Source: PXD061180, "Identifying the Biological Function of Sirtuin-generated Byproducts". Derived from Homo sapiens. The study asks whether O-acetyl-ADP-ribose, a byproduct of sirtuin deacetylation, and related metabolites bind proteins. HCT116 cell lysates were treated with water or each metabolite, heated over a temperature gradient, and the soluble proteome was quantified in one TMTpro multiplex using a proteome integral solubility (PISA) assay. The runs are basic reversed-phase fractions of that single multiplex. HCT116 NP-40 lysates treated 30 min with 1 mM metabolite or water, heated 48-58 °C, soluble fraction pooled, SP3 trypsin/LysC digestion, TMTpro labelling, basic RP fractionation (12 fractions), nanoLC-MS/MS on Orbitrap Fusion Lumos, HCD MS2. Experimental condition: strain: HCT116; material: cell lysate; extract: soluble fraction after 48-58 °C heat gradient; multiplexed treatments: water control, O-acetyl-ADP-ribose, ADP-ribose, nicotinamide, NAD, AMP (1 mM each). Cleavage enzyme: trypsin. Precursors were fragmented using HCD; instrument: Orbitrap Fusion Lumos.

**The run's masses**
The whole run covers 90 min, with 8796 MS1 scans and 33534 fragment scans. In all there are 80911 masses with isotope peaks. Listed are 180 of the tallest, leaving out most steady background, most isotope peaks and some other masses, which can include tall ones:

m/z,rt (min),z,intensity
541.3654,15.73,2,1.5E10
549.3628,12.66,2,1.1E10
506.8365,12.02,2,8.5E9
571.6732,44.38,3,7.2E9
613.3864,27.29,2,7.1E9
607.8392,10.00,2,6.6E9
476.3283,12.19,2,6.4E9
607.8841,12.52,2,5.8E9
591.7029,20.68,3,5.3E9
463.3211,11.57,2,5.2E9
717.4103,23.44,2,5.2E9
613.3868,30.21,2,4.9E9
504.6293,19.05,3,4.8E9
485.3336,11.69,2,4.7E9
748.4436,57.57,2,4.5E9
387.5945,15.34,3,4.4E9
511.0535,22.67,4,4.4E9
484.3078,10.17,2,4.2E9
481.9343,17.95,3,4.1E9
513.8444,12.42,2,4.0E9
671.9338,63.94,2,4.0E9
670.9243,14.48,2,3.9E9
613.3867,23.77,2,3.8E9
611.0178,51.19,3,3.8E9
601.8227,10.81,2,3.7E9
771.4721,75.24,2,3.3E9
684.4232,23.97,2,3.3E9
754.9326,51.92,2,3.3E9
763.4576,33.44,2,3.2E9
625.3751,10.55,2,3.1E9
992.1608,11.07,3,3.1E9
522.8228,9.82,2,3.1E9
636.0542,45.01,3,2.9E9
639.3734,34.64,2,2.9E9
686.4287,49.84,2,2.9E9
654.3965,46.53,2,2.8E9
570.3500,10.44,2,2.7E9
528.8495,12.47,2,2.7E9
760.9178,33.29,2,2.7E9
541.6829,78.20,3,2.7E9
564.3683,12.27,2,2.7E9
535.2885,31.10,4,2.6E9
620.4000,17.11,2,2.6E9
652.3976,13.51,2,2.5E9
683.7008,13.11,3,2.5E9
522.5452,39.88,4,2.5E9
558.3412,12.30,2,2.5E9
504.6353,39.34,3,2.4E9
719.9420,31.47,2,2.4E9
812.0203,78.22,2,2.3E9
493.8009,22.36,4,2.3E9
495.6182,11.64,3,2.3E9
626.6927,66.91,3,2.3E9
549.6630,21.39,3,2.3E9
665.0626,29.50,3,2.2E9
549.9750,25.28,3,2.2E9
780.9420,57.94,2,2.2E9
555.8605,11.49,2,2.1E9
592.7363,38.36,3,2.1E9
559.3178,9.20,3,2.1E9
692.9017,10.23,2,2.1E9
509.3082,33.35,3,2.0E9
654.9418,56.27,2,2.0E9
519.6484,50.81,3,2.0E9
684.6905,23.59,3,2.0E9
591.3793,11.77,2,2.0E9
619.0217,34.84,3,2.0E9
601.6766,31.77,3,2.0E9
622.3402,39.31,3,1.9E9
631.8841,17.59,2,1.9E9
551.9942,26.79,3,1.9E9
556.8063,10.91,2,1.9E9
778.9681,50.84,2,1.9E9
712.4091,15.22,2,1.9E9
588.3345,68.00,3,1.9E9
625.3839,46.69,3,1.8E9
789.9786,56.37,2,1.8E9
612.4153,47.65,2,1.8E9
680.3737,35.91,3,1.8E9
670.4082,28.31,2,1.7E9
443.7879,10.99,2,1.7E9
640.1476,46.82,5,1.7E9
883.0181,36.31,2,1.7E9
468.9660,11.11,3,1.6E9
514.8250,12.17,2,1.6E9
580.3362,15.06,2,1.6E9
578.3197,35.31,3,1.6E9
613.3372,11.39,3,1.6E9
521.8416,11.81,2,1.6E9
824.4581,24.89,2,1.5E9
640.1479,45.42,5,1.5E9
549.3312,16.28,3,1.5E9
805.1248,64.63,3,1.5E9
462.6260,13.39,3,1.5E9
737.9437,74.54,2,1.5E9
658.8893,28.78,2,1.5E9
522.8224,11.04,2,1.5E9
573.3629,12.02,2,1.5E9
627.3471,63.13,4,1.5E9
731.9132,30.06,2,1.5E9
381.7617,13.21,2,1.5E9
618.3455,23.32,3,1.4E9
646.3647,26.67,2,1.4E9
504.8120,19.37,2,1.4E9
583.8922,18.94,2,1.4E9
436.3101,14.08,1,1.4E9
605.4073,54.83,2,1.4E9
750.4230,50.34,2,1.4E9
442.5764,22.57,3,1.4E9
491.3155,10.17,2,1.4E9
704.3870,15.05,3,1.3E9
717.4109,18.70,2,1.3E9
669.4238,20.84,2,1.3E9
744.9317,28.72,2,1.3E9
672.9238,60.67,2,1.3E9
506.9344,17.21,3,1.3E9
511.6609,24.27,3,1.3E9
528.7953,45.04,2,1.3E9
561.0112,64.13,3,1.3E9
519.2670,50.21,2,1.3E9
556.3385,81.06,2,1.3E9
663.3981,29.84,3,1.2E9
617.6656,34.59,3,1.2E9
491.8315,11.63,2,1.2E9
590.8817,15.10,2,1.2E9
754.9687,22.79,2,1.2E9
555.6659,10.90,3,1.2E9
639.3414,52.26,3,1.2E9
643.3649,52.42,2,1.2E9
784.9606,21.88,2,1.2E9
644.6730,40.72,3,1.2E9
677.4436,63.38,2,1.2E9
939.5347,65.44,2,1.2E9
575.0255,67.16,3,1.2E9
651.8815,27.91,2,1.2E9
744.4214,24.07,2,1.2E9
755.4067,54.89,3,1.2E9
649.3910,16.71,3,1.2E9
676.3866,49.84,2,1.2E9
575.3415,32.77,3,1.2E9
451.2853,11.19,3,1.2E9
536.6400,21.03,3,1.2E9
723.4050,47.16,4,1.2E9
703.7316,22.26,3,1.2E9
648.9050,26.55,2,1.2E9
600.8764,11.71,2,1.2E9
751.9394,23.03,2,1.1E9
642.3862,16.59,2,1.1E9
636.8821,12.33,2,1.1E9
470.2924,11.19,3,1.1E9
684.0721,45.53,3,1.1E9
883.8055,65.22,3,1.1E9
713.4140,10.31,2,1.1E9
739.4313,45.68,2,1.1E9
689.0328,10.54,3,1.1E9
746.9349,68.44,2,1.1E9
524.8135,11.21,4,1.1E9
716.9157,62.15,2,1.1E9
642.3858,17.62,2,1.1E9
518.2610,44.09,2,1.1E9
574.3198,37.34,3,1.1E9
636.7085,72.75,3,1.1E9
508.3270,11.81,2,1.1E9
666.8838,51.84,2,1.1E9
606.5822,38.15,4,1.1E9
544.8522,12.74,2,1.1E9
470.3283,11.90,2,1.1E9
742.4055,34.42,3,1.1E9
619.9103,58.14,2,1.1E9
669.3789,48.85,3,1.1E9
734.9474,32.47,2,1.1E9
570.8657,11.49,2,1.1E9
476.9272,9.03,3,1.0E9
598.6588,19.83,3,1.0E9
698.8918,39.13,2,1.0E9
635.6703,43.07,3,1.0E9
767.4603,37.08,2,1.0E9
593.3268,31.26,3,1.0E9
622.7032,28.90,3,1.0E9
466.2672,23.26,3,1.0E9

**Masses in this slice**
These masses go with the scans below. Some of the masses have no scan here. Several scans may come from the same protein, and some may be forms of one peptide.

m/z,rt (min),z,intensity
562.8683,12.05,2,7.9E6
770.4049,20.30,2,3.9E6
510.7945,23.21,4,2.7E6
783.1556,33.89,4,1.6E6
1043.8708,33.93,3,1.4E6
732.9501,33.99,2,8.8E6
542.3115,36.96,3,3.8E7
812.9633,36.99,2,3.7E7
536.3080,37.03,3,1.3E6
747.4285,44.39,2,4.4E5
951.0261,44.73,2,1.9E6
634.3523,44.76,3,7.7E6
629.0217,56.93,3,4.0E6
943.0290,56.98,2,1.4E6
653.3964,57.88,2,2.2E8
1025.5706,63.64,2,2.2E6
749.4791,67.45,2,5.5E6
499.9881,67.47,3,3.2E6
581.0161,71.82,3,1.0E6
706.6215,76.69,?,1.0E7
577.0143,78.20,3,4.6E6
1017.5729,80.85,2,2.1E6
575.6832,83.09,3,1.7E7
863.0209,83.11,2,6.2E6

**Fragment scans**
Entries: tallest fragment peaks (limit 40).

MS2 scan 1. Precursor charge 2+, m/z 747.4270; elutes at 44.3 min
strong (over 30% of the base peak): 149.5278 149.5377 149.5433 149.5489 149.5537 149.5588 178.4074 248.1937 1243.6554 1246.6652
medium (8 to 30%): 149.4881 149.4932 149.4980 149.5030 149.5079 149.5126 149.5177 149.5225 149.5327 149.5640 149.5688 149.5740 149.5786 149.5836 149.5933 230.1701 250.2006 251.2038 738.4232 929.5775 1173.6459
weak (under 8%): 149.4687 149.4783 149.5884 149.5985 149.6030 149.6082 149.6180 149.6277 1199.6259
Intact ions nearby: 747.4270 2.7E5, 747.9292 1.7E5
Explained peaks: -
Candidates: not identified

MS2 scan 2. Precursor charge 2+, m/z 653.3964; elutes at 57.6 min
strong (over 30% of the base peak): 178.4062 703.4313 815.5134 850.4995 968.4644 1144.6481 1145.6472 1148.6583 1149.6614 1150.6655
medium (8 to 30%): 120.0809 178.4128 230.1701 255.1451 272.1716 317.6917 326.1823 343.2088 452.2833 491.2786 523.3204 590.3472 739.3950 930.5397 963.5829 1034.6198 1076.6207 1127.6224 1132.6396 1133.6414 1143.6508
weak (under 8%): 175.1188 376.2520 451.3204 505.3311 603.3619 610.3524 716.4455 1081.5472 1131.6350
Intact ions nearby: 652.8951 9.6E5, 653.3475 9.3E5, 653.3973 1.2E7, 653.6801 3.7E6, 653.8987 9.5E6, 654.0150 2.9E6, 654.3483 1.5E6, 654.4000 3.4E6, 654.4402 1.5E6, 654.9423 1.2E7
Explained peaks: imm(F) (120.08), y1 (175.12), y2-NH3 (255.15), y2 (272.17), y3-NH3 (326.18), y3 (343.21), b1 (376.25), b2 (491.28), b3 (590.35), y5 (603.36), b4 (703.43), y6 (716.45), y7 (815.51), b5 (850.50), y8 (930.54), b6 (963.58), b7 (1034.62)
Candidates:
  (+304.21)-ADVLFIAPR (0.99)
Protein: Nicastrin (NCSTN, Q92542)

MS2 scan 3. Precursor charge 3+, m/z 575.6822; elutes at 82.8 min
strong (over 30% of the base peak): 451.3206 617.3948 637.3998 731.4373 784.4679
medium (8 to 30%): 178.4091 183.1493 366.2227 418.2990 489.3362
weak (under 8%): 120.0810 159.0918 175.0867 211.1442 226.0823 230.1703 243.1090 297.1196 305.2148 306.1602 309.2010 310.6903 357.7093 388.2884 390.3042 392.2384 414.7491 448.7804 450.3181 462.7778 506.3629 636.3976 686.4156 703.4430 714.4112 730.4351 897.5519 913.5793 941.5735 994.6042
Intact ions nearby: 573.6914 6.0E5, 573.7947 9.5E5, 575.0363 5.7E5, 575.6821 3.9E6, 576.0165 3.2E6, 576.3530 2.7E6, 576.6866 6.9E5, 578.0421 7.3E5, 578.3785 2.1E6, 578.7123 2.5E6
Explained peaks: imm(F) (120.08), imm(W) (159.09), internal-PL-CO (183.15), internal-PL (211.14), internal-QN (243.11), cleaved tag (305.21), y2-NH3²⁺ (310.69), a1 (390.30), b1 (418.30), y1 (451.32), b2 (489.34), b3 (617.39), y2 (637.40), a4 (703.44), b4-NH3 (714.41), b4 (731.44), y3 (784.47), y4 (897.55), a6 (913.58), b6 (941.57), y5 (994.60)
Candidates:
  (+304.21)-LAQNPLFWK(+304.21) (0.99)
Protein: Protein Hikeshi (HIKESHI, Q53FT3)

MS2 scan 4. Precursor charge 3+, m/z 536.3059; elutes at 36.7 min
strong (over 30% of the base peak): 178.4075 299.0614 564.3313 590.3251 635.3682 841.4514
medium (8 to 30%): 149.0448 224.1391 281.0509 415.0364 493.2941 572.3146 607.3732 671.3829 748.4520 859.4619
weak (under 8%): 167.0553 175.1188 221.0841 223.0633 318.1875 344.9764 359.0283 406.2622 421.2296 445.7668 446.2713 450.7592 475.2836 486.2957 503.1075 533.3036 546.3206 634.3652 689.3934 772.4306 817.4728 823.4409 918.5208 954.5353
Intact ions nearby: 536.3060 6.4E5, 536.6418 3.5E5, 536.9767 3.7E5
Explained peaks: y1 (175.12), b1 (406.26), y9-H2O²⁺ (421.23), y4 (446.27), b2-H2O (475.28), b2 (493.29), y5 (533.30), b3-H2O (546.32), b3 (564.33), y6-H2O (572.31), y6 (590.33), a4 (607.37), b4 (635.37), y7-H2O (671.38), y7 (689.39), b5 (748.45), y8 (772.43), b6-H2O (817.47), y9-H2O (841.45), y9 (859.46), b7 (918.52), y10-H2O (954.54)
Candidates:
  (+304.21)-TSAALST(-18.01)VGSAISR (0.70)
  (+304.21)-TSAALS(-18.01)TVGSAISR (0.20)
Protein: Tumor protein D54 (TPD52L2, O43399)

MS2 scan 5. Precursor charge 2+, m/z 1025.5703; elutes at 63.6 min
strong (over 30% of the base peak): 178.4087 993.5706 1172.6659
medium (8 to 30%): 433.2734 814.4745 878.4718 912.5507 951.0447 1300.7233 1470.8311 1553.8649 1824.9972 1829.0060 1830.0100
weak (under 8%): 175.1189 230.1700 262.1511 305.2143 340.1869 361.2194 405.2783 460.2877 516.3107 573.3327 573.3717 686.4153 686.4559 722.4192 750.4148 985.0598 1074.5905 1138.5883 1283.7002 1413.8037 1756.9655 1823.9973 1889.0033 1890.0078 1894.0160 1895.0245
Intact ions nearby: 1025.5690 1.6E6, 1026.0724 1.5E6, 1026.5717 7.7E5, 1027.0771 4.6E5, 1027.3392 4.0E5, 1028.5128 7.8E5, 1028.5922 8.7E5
Explained peaks: y1 (175.12), y2 (262.15), cleaved tag (305.21), internal-PEI (340.19), y3 (361.22), a1 (405.28), b1 (433.27), y4 (460.29), b2-CH4SO (516.31), b3-CH4SO (573.33), y5 (573.37), b4-CH4SO (686.42), y6 (686.46), a4 (722.42), b4 (750.41), b5-CH4SO (814.47), b5 (878.47), y8 (912.55), precursor-CH4SO²⁺ (993.57), b7-CH4SO (1074.59), b7 (1138.59), y10 (1172.67), y11-NH3 (1283.70), y11 (1300.72), y12 (1413.80), y13 (1470.83), y14-CH4SO (1553.86)
Candidates:
  (+304.21)-QM(+15.99)GLQPYPEILVVSR (0.99)
Protein: Receptor-interacting serine/threonine-protein kinase 2 (RIPK2, O43353)

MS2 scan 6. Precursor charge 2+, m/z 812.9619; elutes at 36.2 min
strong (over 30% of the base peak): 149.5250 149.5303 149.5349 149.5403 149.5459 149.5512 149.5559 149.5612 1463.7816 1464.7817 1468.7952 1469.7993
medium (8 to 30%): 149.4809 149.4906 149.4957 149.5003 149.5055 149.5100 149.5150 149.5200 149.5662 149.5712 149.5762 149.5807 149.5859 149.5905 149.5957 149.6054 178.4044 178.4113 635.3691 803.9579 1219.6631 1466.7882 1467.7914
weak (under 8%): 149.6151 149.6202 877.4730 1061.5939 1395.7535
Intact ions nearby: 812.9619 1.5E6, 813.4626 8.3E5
Explained peaks: b4 (635.37), precursor-H2O²⁺ (803.96), y9 (877.47), y11 (1061.59), y13 (1219.66)
Candidates:
  (+304.21)-TSAALSTVGSAISR (0.90)
Protein: Tumor protein D54 (TPD52L2, O43399)

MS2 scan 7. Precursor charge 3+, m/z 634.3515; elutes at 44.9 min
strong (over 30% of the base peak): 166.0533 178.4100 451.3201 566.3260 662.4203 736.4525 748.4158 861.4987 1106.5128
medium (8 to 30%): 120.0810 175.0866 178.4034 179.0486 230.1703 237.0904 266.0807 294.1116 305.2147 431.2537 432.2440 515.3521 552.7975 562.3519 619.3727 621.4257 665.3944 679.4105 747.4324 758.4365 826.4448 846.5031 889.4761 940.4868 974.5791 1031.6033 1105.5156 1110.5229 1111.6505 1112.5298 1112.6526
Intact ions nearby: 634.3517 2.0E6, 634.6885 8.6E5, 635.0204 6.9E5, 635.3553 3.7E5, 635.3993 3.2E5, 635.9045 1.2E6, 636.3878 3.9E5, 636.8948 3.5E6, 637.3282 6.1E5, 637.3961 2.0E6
Explained peaks: imm(F) (120.08), cleaved tag (305.21), y1 (451.32), b2 (566.33), y3 (621.43), b3 (679.41), y4 (736.45), b4 (826.44), b5 (940.49)
Candidates:
  (+304.21)-NFLM(+15.99)NPQN(+0.98)GLK(+304.21) (0.99)
Protein: Ubiquitin-like domain-containing CTD phosphatase 1 (UBLCP1, Q8WVY7)

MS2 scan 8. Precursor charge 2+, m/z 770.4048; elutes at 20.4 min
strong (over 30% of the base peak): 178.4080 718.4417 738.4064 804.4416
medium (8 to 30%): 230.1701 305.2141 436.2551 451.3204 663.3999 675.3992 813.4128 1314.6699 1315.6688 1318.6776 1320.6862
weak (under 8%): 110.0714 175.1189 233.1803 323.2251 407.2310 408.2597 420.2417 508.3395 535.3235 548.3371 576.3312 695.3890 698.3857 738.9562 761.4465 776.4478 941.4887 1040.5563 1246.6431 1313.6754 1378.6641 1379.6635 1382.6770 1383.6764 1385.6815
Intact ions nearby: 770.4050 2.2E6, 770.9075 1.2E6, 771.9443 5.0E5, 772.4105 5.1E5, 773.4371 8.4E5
Explained peaks: cleaved tag (305.21), a1 (408.26), b1 (436.26), y1 (451.32), b2 (535.32), y3-CH4SO (663.40), b3 (698.39), precursor-CH4SO²⁺ (738.41), b4 (813.41), y5-CH4SO (941.49), y6-CH4SO (1040.56)
Candidates:
  (+304.21)-MVYDM(+15.99)EK(+304.21) (0.90)
Protein: Nicastrin (NCSTN, Q92542)

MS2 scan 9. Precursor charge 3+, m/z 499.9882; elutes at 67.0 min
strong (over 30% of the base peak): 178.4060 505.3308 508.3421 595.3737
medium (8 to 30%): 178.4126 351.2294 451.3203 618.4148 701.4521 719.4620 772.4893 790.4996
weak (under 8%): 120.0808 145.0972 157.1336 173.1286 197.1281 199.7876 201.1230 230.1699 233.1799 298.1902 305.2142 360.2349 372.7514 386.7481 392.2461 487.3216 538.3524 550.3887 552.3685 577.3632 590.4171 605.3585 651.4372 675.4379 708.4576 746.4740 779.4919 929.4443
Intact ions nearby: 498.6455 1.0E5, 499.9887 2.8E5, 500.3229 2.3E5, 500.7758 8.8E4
Explained peaks: internal-LS-CO (173.13), internal-LS (201.12), y3²⁺ (298.19), cleaved tag (305.21), b1 (392.25), y1 (451.32), b2-H2O (487.32), b2 (505.33), y2 (508.34), y3-H2O (577.36), a3 (590.42), y3 (595.37), b3 (618.41), b4-H2O (701.45), y4 (708.46), b4 (719.46), b5-H2O (772.49), y5 (779.49), b5 (790.50)
Candidates:
  (+304.21)-SLLTALSGK(+304.21) (0.99)
Protein: Condensin complex subunit 2 (NCAPH, Q15003)

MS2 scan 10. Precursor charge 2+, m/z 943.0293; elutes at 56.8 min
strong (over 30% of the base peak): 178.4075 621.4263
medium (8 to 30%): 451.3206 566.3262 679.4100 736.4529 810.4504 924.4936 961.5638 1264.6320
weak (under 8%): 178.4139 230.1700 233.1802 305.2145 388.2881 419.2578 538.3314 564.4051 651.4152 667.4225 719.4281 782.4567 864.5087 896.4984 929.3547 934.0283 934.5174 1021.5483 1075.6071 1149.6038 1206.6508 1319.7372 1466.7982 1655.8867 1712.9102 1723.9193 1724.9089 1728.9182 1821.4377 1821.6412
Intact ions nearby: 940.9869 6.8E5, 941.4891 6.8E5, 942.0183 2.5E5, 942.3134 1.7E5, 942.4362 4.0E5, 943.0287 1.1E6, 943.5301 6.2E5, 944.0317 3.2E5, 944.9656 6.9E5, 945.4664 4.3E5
Against scan 7, this peptide measures about 15.99 Da lighter. Recurring here: scan 7's b2, b3, y1, y3 and y4. Shifted by that mass: that scan's b4 to 810.45, b5 to 924.49.
Explained peaks: cleaved tag (305.21), b1 (419.26), y1 (451.32), a2 (538.33), y2 (564.41), b2 (566.33), y3 (621.43), a3 (651.42), b3 (679.41), y4-NH3 (719.43), y4 (736.45), a4 (782.46), b4 (810.45), y5 (864.51), a5 (896.50), b5 (924.49), precursor-H2O²⁺ (934.03), precursor-NH3²⁺ (934.52), y6 (961.56), b6 (1021.55), y7 (1075.61), b7 (1149.60), y8 (1206.65), b8 (1264.63), y9 (1319.74), y10 (1466.80)
Candidates:
  (+304.21)-NFLMNPQN(+0.98)GLK(+304.21) (0.99)
Protein: Ubiquitin-like domain-containing CTD phosphatase 1 (UBLCP1, Q8WVY7)

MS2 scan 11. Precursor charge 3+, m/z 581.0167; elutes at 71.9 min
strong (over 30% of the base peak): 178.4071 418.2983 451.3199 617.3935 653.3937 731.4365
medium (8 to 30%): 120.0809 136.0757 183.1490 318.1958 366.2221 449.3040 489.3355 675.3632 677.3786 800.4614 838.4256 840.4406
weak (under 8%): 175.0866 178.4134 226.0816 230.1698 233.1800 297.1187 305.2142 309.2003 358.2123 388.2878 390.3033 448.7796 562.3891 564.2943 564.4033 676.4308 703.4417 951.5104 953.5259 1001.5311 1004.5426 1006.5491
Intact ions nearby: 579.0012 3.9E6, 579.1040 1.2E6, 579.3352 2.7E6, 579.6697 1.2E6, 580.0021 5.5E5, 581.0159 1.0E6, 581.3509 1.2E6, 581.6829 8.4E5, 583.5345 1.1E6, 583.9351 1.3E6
Relative to scan 3, this peptide measures about 16.00 Da heavier. Shared peaks include that scan's b1, b2, b3, b4 and y1. Moved by the same mass: scan 3's y2 to 653.39, y3 to 800.46.
Explained peaks: imm(F) (120.08), cleaved tag (305.21), internal-PLF (358.21), a1 (390.30), b1 (418.30), y1 (451.32), b2 (489.34), b3 (617.39), y2 (653.39), a4 (703.44), b4 (731.44), y3 (800.46)
Candidates:
  (+304.21)-LAQNPLFW(+15.99)K(+304.21) (0.90)
Protein: Protein Hikeshi (HIKESHI, Q53FT3)

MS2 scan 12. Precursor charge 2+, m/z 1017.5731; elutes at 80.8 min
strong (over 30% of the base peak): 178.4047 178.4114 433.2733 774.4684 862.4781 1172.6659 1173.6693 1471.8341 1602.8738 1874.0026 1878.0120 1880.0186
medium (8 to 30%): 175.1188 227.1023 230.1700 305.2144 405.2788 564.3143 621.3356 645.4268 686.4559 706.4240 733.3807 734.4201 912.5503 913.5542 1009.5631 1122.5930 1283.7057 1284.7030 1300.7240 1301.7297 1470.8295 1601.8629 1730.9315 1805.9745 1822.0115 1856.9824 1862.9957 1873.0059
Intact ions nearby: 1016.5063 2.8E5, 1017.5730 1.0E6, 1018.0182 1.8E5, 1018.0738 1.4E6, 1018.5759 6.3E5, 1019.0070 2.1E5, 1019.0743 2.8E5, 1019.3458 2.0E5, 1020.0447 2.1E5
Relative to scan 5, the neutral mass is about 15.99 Da lighter. Recurring here: scan 5's b1, y1, y6, y8, y10, y11 and y13. Shifted by that mass: that scan's b4 to 734.42, b5 to 862.48, b7 to 1122.59.
Explained peaks: y1 (175.12), cleaved tag (305.21), a1 (405.28), b1 (433.27), b2 (564.31), b3 (621.34), y6 (686.46), a4 (706.42), b4 (734.42), b5 (862.48), y8 (912.55), b7 (1122.59), y10 (1172.67), y11-NH3 (1283.71), y11-NH3 M+1 (1284.70), y11 (1300.72), y13 (1470.83), y14 (1601.86)
Candidates:
  (+304.21)-QMGLQPYPEILVVSR (0.99)
Protein: Receptor-interacting serine/threonine-protein kinase 2 (RIPK2, O43353)

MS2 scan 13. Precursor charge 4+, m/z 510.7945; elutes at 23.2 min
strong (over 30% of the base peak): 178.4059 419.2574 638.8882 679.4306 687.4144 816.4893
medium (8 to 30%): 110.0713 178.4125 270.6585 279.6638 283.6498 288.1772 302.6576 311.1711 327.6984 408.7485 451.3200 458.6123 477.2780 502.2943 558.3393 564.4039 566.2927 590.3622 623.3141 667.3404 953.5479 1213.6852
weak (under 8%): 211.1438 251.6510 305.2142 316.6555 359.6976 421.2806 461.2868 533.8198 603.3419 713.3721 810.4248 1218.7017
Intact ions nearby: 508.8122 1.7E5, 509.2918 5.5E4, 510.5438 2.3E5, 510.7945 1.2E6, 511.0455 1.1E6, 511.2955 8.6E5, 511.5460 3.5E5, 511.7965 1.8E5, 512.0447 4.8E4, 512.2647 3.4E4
Explained peaks: imm(H) (110.07), internal-PL (211.14), cleaved tag (305.21), y4²⁺ (408.75), b1 (419.26), internal-PPLL (421.28), y1 (451.32), y9³⁺ (458.61), internal-PLLH (461.29), y5²⁺ (477.28), b2-CH4SO (502.29), y6²⁺ (533.82), internal-PPLLH (558.34), y2 (564.40), b2 (566.29), y7²⁺ (590.36), b3-CH4SO (603.34), y8²⁺ (638.89), b3 (667.34), y3 (679.43), y9²⁺ (687.41), internal-PLLHHD (713.37), y4 (816.49), y5 (953.55)
Candidates:
  (+304.21)-NM(+15.99)TPPLLHHDLK(+304.21) (0.99)
Protein: Receptor-interacting serine/threonine-protein kinase 2 (RIPK2, O43353)

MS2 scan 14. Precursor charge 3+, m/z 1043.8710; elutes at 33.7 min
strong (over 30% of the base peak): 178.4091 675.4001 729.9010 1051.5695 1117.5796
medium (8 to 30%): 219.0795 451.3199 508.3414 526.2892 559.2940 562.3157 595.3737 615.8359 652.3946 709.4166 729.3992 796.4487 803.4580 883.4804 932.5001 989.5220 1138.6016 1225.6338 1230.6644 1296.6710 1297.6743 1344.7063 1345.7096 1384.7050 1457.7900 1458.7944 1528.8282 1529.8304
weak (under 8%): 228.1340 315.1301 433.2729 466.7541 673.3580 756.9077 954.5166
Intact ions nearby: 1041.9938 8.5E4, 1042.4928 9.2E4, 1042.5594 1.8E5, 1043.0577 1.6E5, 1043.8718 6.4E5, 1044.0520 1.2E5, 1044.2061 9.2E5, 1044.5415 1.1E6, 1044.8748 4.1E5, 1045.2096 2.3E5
Explained peaks: internal-AM(+15.99) (219.08), internal-IN (228.13), internal-QEG (315.13), b1 (433.27), y1 (451.32), y2 (508.34), y9²⁺ (526.29), b2 (562.32), y3 (595.37), y4 (652.39), b3 (675.40), y5 (709.42), y6 (796.45), b4 (803.46), y7 (883.48), b5 (932.50), y8 (954.52), b6 (989.52), y9 (1051.57), b7 (1117.58), y10 (1138.60), y11 (1225.63), b8 (1230.66), y12 (1296.67), y12 M+1 (1297.67), b9 (1344.71), b9 M+1 (1345.71), b10 (1457.79), b10 M+1 (1458.79), b11 (1528.83), b11 M+1 (1529.83)
Candidates:
  (+304.21)-QEIQEGQINIAM(+15.99)ASASSPASSGGSGK(+304.21) (0.99)
Protein: BRCA1-associated protein (BRAP, Q7Z569)

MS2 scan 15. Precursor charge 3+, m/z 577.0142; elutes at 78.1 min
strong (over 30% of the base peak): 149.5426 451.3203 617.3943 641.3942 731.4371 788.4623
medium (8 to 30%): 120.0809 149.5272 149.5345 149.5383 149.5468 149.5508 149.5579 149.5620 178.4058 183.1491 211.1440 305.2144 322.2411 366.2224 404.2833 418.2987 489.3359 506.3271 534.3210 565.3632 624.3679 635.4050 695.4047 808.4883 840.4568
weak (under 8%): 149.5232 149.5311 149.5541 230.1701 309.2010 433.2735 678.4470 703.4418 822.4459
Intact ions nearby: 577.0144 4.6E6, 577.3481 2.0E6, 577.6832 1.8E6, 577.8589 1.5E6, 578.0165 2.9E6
Relative to scan 3, the neutral mass is about 4.00 Da heavier. Shared peaks include scan 3's b1, b2, b3, b4 and y1. Moved by the same mass: that scan's y2 to 641.39, y3 to 788.46.
Explained peaks: imm(F) (120.08), internal-PL-CO (183.15), internal-PL (211.14), cleaved tag (305.21), b1 (418.30), y1 (451.32), b2 (489.34), b3 (617.39), y2-NH3 (624.37), y2 (641.39), a4 (703.44), b4 (731.44), y3 (788.46)
Candidates:
  (+304.21)-LAQNPLFW(+3.99)K(+304.21) (0.90)
Protein: Protein Hikeshi (HIKESHI, Q53FT3)

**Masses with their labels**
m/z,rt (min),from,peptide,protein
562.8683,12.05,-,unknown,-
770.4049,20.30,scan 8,(+304.21)-MVYDM(+15.99)EK(+304.21),NCSTN
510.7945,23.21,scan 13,(+304.21)-NM(+15.99)TPPLLHHDLK(+304.21),RIPK2
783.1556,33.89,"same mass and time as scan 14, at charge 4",(+304.21)-QEIQEGQINIAM(+15.99)ASASSPASSGGSGK(+304.21),BRAP
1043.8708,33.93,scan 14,(+304.21)-QEIQEGQINIAM(+15.99)ASASSPASSGGSGK(+304.21),BRAP
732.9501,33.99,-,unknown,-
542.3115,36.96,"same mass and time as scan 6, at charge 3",(+304.21)-TSAALSTVGSAISR,TPD52L2
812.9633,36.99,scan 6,(+304.21)-TSAALSTVGSAISR,TPD52L2
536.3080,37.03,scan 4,(+304.21)-TSAALST(-18.01)VGSAISR (site uncertain),TPD52L2
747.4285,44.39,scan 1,unknown,-
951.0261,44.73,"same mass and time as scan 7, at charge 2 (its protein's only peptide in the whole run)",(+304.21)-NFLM(+15.99)NPQN(+0.98)GLK(+304.21),UBLCP1 (rests on one peptide)
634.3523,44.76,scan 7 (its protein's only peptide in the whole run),(+304.21)-NFLM(+15.99)NPQN(+0.98)GLK(+304.21),UBLCP1 (rests on one peptide)
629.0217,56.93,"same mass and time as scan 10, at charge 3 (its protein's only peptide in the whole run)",(+304.21)-NFLMNPQN(+0.98)GLK(+304.21),UBLCP1 (rests on one peptide)
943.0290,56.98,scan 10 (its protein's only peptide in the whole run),(+304.21)-NFLMNPQN(+0.98)GLK(+304.21),UBLCP1 (rests on one peptide)
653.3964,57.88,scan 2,(+304.21)-ADVLFIAPR,NCSTN
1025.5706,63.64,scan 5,(+304.21)-QM(+15.99)GLQPYPEILVVSR,RIPK2
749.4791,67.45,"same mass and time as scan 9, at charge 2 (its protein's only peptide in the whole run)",(+304.21)-SLLTALSGK(+304.21),NCAPH (rests on one peptide)
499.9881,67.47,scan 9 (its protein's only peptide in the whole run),(+304.21)-SLLTALSGK(+304.21),NCAPH (rests on one peptide)
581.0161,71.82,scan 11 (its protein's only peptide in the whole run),(+304.21)-LAQNPLFW(+15.99)K(+304.21),HIKESHI (rests on one peptide)
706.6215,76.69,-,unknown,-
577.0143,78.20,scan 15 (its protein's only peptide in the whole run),(+304.21)-LAQNPLFW(+3.99)K(+304.21),HIKESHI (rests on one peptide)
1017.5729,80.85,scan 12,(+304.21)-QMGLQPYPEILVVSR,RIPK2
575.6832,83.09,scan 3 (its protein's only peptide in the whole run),(+304.21)-LAQNPLFWK(+304.21),HIKESHI (rests on one peptide)
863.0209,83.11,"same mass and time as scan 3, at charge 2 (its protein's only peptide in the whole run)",(+304.21)-LAQNPLFWK(+304.21),HIKESHI (rests on one peptide)

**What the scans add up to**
- Scans 2 and 8: 2 peptides of Nicastrin (NCSTN, Q92542). These scans cover residues 343-349 and 694-702 of its 709 residues.
- Scans 5, 12 and 13: 2 peptides of Receptor-interacting serine/threonine-protein kinase 2 (RIPK2, O43353). These scans cover residues 137-148 and 514-528 of its 540 residues.